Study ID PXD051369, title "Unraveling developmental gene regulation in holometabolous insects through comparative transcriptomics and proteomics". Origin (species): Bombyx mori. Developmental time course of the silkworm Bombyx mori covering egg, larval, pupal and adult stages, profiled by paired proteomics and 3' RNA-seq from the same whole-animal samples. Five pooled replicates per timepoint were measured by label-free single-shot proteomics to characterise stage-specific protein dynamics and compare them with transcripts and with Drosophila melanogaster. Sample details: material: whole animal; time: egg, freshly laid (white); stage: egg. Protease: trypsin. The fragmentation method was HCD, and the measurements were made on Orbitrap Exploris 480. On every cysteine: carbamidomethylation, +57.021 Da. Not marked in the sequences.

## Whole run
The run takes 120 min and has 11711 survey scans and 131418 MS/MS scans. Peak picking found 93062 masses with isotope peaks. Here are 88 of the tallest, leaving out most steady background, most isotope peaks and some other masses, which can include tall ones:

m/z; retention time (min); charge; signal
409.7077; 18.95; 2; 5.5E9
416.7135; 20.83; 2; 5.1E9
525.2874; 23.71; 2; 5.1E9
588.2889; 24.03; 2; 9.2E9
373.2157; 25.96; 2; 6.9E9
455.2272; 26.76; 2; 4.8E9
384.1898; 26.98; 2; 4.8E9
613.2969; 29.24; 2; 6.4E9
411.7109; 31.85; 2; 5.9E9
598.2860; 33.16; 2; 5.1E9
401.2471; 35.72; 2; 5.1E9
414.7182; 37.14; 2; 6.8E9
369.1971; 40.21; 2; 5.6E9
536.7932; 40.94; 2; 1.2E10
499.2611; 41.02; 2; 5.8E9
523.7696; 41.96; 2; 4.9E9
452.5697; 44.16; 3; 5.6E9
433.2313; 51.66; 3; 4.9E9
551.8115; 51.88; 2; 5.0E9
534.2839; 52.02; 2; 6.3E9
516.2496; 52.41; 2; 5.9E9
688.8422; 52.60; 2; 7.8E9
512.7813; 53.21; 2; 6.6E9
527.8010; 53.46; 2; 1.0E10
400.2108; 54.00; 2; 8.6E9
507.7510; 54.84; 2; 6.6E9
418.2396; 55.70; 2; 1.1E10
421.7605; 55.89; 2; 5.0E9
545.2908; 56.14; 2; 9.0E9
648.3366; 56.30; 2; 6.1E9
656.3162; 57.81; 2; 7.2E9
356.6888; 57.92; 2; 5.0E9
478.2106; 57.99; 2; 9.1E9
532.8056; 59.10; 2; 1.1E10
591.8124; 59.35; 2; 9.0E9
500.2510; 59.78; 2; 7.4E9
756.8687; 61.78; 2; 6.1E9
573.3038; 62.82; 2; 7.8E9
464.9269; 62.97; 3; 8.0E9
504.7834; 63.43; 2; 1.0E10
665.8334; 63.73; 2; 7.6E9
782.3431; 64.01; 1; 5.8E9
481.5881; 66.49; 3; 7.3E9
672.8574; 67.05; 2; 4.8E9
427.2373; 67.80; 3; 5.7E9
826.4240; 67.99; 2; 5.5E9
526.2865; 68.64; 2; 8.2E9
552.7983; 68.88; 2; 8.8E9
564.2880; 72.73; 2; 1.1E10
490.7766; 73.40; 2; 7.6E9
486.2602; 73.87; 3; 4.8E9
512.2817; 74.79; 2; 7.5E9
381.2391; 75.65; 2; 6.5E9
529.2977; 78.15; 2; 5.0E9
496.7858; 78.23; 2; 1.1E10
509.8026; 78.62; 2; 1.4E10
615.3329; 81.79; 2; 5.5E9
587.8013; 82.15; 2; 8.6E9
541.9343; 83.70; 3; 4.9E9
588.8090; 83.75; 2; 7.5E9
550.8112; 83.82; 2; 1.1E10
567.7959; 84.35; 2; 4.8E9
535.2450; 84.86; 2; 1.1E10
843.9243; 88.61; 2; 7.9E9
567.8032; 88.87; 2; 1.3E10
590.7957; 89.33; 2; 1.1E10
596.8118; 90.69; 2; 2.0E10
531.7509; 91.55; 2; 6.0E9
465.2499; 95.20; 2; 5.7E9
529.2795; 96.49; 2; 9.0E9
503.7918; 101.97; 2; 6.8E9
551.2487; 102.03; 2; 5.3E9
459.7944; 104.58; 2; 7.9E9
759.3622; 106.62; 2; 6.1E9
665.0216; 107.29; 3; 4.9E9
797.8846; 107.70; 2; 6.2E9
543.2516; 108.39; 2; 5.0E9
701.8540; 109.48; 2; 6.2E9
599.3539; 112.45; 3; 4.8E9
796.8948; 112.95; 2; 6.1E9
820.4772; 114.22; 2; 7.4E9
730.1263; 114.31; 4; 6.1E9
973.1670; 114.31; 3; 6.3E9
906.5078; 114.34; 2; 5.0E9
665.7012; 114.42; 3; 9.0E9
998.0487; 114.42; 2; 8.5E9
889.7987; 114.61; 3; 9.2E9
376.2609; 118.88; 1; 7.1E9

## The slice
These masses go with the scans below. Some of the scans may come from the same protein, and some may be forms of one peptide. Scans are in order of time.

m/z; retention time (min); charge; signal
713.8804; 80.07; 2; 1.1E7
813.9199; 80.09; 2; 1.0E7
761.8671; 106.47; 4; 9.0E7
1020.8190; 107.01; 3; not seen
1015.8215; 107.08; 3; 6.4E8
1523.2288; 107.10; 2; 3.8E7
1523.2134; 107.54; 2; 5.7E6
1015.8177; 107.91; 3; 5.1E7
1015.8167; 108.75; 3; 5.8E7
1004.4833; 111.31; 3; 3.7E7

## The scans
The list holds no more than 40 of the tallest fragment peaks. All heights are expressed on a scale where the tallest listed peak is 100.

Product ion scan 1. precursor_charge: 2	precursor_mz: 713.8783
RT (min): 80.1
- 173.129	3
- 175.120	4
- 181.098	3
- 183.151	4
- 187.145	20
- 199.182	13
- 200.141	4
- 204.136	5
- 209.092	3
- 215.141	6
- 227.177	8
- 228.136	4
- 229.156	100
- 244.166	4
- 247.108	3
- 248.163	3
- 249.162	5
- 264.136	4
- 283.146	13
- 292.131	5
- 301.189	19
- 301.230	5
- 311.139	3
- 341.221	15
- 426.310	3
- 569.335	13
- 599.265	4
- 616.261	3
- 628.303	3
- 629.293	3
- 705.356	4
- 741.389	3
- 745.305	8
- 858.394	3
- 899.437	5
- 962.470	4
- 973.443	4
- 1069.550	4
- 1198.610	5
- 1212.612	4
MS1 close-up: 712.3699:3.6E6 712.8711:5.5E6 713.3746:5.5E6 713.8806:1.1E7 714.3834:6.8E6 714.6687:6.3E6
Rank 1: LLNIKNDEEEPL
Confidence: weak
Peak labels: 199.182: a2; 200.141: internal-LN-CO; 227.177: b2; 228.136: internal-LN; 229.156: y2; 341.221: b3; 705.356: p-NH3++; 973.443: y8; 1069.550: b9; 1198.610: b10

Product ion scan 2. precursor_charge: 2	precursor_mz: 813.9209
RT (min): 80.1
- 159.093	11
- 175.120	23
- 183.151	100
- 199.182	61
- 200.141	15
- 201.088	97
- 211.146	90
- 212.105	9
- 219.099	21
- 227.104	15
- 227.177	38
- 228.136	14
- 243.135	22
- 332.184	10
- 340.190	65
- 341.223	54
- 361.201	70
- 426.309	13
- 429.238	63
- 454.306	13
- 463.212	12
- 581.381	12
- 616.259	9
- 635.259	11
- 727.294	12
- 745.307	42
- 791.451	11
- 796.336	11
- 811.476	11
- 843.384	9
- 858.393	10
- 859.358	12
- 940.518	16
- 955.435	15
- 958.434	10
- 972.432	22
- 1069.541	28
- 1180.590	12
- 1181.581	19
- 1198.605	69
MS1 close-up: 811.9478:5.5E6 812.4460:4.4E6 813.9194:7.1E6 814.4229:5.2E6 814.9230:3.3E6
Rank 1: LLNIKNDEEEPLEA
Confidence: very strong
Peak labels: 183.151: internal-PL-CO; 199.182: a2; 200.141: internal-LN-CO; 201.088: y2-H2O; 211.146: internal-PL; 219.099: y2; 227.104: internal-EP; 227.177: b2; 228.136: internal-LN; 243.135: internal-LE; 332.184: y3; 340.190: internal-EPL; 341.223: b3; 426.309: a4; 429.238: y4; 454.306: b4; 811.476: b7; 940.518: b8; 1180.590: b10-H2O; 1181.581: b10-NH3; 1198.605: b10

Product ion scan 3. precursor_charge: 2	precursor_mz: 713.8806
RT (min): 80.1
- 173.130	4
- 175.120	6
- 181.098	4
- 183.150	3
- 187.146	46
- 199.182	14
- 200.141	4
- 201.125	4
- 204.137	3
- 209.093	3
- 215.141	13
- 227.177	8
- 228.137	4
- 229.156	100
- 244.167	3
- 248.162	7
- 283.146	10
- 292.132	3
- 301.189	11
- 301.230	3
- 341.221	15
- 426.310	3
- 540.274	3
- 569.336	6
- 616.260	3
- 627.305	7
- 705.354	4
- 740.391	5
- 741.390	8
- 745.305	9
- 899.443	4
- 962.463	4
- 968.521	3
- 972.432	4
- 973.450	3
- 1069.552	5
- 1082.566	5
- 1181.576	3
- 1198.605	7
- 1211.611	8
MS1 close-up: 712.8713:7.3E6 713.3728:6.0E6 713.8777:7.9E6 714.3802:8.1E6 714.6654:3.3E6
Compared with scan 2, the neutral mass is about 200.08 Da lighter. The two peak together, so the shorter may have broken off the longer in the ion source. The peaks in common include that scan's b2, b3 and b10. Moved by the same mass: that scan's y4 to 229.156 (y2 here).
Rank 1: LLNIKNDEEEPL
Confidence: moderate
Peak labels: 199.182: a2; 200.141: internal-LN-CO; 227.177: b2; 228.137: internal-LN; 229.156: y2; 341.221: b3; 973.450: y8; 1069.552: b9; 1181.576: b10-NH3; 1198.605: b10

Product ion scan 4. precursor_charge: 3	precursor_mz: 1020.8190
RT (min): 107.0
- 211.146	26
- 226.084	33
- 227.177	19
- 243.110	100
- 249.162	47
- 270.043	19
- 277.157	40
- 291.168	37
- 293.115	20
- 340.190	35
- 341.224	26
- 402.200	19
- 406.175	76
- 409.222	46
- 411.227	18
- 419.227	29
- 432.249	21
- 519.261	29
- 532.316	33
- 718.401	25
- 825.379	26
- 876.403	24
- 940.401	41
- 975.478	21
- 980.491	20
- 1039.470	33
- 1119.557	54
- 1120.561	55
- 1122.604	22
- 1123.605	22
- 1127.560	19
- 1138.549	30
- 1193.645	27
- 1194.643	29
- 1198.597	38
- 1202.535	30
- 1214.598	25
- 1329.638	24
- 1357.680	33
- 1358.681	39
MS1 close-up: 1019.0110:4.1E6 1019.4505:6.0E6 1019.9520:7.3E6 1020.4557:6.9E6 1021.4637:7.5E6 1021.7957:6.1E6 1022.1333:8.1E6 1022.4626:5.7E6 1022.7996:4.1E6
Rank 1: LLNIKNDEEEP[Oxidation]LEASFYVDFM[Oxidation]NNQR
Confidence: very weak
Peak labels: 227.177: b2; 341.224: b3; 825.379: y6; 876.403: y7-CH4SO; 940.401: y7; 975.478: y8-CH4SO; 1039.470: y8; 1198.597: b10; 1202.535: y9

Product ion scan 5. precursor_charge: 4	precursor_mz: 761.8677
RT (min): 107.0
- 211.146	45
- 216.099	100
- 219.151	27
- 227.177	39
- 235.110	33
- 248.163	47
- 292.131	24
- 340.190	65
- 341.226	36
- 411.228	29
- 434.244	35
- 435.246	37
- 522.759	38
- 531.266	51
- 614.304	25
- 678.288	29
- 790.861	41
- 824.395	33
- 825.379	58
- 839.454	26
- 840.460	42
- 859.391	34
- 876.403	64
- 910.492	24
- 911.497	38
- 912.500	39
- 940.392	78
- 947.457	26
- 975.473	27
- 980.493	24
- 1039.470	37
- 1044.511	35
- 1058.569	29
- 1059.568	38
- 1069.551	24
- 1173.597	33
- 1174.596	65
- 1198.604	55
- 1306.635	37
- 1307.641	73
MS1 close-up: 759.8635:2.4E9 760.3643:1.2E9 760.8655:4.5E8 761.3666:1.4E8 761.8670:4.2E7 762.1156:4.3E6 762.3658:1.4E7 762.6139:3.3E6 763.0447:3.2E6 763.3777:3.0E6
Relative to scan 2, the neutral mass is about 1417.61 Da heavier. Shared peaks include that scan's b2, b3 and b10.
Rank 1: LLNIKNDEEEPLEASFYVDFM[Oxidation]NNQR
Confidence: strong
Peak labels: 227.177: b2; 340.190: internal-EPL; 341.226: b3; 411.228: internal-PLEA; 531.266: y4; 614.304: y5-CH4SO; 678.288: y5; 825.379: y6; 876.403: y7-CH4SO; 940.392: y7; 975.473: y8-CH4SO; 1039.470: y8; 1044.511: b18-NH3++; 1069.551: b9; 1198.604: b10

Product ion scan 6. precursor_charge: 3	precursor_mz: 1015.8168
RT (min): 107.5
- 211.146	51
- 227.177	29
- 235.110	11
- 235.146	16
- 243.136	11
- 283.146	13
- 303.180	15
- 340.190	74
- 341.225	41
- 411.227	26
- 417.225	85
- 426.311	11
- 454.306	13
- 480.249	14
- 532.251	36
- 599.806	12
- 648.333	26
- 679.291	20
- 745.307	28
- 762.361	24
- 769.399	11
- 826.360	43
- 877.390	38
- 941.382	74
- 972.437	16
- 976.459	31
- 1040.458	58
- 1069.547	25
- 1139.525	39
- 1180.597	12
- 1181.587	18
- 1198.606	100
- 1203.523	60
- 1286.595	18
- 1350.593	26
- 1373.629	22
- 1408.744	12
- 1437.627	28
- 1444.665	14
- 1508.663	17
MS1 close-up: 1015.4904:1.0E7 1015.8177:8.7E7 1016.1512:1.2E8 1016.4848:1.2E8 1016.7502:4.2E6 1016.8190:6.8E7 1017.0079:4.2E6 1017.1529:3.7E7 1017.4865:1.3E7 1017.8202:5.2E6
Compared with scan 5, the neutral mass is about 0.99 Da heavier. Recurring here: scan 5's b2, b3 and b10. Moved by the same mass: scan 5's y4 to 532.251, y5 to 679.291, y6 to 826.360, y7 to 941.382, y8 to 1040.458.
Rank 1: LLNIKNDEEEPLEASFYVDFM[Oxidation]N[Deamidated]NQR
Confidence: strong
Also possible: LLNIKNDEEEPLEASFYVDFM[Oxidation]NN[Deamidated]QR (very weak)
Peak labels for the leading candidate: 211.146: internal-PL; 227.177: b2; 235.110: internal-SF; 243.136: internal-LE; 303.180: y2; 340.190: internal-EPL; 341.225: b3; 411.227: internal-PLEA; 417.225: y3; 426.311: a4; 454.306: b4; 532.251: y4; 599.806: b10++; 648.333: b11++; 679.291: y5; 762.361: y6-CH4SO; 769.399: b13++; 826.360: y6; 877.390: y7-CH4SO; 941.382: y7; 976.459: y8-CH4SO; 1040.458: y8; 1139.525: y9-CH4SO; 1180.597: b10-H2O; 1181.587: b10-NH3; 1198.606: b10; 1203.523: y9; 1286.595: y10-CH4SO; 1350.593: y10; 1373.629: y11-CH4SO; 1408.744: b12; 1437.627: y11; 1444.665: y12-CH4SO; 1508.663: y12

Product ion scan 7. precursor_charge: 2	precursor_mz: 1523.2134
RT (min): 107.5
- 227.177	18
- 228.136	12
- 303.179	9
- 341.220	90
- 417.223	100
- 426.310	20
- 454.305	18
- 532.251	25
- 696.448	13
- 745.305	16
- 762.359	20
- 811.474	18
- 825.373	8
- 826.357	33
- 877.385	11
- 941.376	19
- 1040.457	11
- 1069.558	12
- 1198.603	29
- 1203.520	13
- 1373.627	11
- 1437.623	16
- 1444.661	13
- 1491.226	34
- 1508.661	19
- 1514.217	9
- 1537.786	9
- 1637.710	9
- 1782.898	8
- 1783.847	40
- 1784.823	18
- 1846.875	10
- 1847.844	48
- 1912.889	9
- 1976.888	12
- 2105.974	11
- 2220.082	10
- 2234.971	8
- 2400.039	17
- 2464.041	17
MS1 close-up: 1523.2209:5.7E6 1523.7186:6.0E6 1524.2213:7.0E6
Same neutral mass as scan 6, at another charge and at about the same time. Shared peaks include that scan's y2, y3, y4, y6, y8, y9, y11 and y12.
Rank 1: LLNIKNDEEEPLEASFYVDFM[Oxidation]N[Deamidated]NQR
Confidence: strong
Peak labels: 227.177: b2; 228.136: internal-LN; 303.179: y2; 341.220: b3; 417.223: y3; 426.310: a4; 454.305: b4; 532.251: y4; 696.448: b6; 762.359: y6-CH4SO; 811.474: b7; 826.357: y6; 877.385: y7-CH4SO; 1040.457: y8; 1069.558: b9; 1198.603: b10; 1203.520: y9; 1373.627: y11-CH4SO; 1437.623: y11; 1444.661: y12-CH4SO; 1491.226: p-CH4SO++; 1508.661: y12; 1514.217: p-H2O++; 1537.786: b13; 1637.710: y13; 1783.847: y15-CH4SO; 1847.844: y15; 1912.889: y16-CH4SO; 1976.888: y16; 2220.082: b19; 2234.971: y18; 2400.039: y20-CH4SO; 2464.041: y20

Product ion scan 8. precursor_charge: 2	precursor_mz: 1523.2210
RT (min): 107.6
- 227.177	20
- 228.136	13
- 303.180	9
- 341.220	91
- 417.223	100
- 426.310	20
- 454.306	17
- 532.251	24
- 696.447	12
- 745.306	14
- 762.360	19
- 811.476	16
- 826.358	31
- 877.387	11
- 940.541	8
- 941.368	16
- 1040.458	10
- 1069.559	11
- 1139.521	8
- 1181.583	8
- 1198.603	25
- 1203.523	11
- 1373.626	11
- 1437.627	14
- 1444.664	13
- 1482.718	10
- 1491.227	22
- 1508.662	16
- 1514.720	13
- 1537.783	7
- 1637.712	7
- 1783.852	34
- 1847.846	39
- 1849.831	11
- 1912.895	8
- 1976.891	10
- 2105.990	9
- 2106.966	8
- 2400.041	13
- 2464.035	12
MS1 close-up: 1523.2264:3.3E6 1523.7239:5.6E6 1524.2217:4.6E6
The same neutral mass as scan 6, at another charge and at about the same time. Recurring here: that scan's y2, y3, y4, y6, y8, y9, y11 and y12.
Rank 1: LLNIKNDEEEPLEASFYVDFM[Oxidation]N[Deamidated]NQR
Confidence: strong
Peak labels: 227.177: b2; 228.136: internal-LN; 303.180: y2; 341.220: b3; 417.223: y3; 426.310: a4; 454.306: b4; 532.251: y4; 696.447: b6; 762.360: y6-CH4SO; 811.476: b7; 826.358: y6; 877.387: y7-CH4SO; 1040.458: y8; 1069.559: b9; 1139.521: y9-CH4SO; 1181.583: b10-NH3; 1198.603: b10; 1203.523: y9; 1373.626: y11-CH4SO; 1437.627: y11; 1444.664: y12-CH4SO; 1491.227: p-CH4SO++; 1508.662: y12; 1514.720: p-NH3++; 1537.783: b13; 1637.712: y13; 1783.852: y15-CH4SO; 1847.846: y15; 1912.895: y16-CH4SO; 1976.891: y16; 2400.041: y20-CH4SO; 2464.035: y20

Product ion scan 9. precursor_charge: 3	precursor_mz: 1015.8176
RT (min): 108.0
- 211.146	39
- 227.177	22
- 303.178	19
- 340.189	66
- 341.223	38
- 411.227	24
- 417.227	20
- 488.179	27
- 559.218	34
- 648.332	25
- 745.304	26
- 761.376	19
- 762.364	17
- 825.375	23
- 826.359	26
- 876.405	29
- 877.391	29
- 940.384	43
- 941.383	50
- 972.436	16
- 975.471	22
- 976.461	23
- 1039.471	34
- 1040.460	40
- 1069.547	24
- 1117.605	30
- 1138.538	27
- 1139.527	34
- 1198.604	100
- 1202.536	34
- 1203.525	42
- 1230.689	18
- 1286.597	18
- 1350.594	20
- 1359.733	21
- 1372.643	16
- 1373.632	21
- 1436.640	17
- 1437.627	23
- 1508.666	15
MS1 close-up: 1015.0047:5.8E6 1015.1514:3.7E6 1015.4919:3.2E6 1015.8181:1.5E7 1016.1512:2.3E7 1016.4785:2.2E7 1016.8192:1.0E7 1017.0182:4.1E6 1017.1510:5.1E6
The same precursor as scan 6. Recurring here: that scan's y3, y6, y7, y8, y9, y10, y11 and y12.
Rank 1: LLNIKNDEEEPLEASFYVDFM[Oxidation]N[Deamidated]NQR
Confidence: moderate
Also possible: LLNIKNDEEEPLEASFYVDFM[Oxidation]NN[Deamidated]QR (very weak)
Peak labels for the leading candidate: 227.177: b2; 303.178: y2; 340.189: internal-EPL; 341.223: b3; 411.227: internal-PLEA; 417.227: y3; 648.332: b11++; 762.364: y6-CH4SO; 826.359: y6; 877.391: y7-CH4SO; 941.383: y7; 976.461: y8-CH4SO; 1040.460: y8; 1069.547: b9; 1139.527: y9-CH4SO; 1198.604: b10; 1203.525: y9; 1286.597: y10-CH4SO; 1350.594: y10; 1373.632: y11-CH4SO; 1437.627: y11; 1508.666: y12

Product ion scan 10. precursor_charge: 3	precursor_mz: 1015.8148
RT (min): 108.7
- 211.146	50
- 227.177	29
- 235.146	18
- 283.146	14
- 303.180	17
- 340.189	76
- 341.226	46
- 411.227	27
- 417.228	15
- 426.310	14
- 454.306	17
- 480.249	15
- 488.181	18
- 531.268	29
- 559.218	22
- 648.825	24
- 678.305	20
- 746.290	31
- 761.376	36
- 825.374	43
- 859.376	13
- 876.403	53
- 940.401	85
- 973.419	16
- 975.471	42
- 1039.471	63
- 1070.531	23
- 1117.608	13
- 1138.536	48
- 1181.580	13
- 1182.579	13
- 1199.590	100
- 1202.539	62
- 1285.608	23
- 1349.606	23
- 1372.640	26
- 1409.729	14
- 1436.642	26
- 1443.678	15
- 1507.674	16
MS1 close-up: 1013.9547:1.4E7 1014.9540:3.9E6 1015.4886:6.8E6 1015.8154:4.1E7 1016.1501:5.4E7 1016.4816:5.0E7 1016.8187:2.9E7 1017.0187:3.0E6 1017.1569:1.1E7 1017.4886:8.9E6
Same neutral mass as scan 8, at another charge. A modification may sit on another residue here, which would move the fragments between the two sites. Shared peaks include scan 8's b2, b4, y2 and y3.
Rank 1: LLNIKN[Deamidated]DEEEPLEASFYVDFM[Oxidation]NNQR
Confidence: strong
Peak labels: 211.146: internal-PL; 227.177: b2; 303.180: y2; 340.189: internal-EPL; 411.227: internal-PLEA; 417.228: y3; 426.310: a4; 454.306: b4; 531.268: y4; 648.825: b11++; 678.305: y5; 761.376: b13-NH3++; 825.374: y6; 876.403: y7-CH4SO; 940.401: y7; 975.471: y8-CH4SO; 1039.471: y8; 1138.536: y9-CH4SO; 1181.580: b10-H2O; 1182.579: b10-H2O isotope; 1199.590: b10; 1202.539: y9; 1285.608: y10-CH4SO; 1349.606: y10; 1372.640: y11-CH4SO; 1409.729: b12; 1436.642: y11; 1443.678: y12-CH4SO; 1507.674: y12

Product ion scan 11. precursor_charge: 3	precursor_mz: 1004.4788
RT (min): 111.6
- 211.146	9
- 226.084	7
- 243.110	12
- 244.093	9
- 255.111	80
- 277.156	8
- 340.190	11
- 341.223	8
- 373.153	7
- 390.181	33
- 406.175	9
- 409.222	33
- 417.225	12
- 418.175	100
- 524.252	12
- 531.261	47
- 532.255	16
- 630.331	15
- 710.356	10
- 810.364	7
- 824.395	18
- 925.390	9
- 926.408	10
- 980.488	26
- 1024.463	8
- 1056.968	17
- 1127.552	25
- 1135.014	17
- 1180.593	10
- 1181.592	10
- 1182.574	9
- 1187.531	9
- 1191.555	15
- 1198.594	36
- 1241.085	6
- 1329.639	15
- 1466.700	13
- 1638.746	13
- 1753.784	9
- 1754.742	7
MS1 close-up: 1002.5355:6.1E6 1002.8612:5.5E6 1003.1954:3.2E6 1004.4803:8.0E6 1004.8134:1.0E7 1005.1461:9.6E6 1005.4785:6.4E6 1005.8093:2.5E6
Rank 1: no peptide assigned

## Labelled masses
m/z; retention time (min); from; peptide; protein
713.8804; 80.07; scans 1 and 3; LLNIKNDEEEPL (uncertain); VG, if the peptide is right
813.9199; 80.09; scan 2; LLNIKNDEEEPLEA; VG
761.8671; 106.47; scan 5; LLNIKNDEEEPLEASFYVDFM[Oxidation]NNQR; VG
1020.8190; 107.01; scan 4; LLNIKNDEEEP[Oxidation]LEASFYVDFM[Oxidation]NNQR (only a guess); VG, if the peptide is right
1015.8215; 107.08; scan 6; LLNIKNDEEEPLEASFYVDFM[Oxidation]N[Deamidated]NQR (site uncertain); VG
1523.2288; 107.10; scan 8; LLNIKNDEEEPLEASFYVDFM[Oxidation]N[Deamidated]NQR; VG
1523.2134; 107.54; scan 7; LLNIKNDEEEPLEASFYVDFM[Oxidation]N[Deamidated]NQR; VG
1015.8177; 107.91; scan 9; LLNIKNDEEEPLEASFYVDFM[Oxidation]N[Deamidated]NQR (site uncertain); VG
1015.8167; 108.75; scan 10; LLNIKN[Deamidated]DEEEPLEASFYVDFM[Oxidation]NNQR; VG
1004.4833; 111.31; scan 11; not assigned; -

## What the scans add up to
- Scans 2, 5, 6, 7, 8, 9 and 10: 2 peptides of Vitellogenin (VG, Q27309). These scans cover residues 867-891 of its 1782 residues. Scans 1, 3 and 4 may belong here too.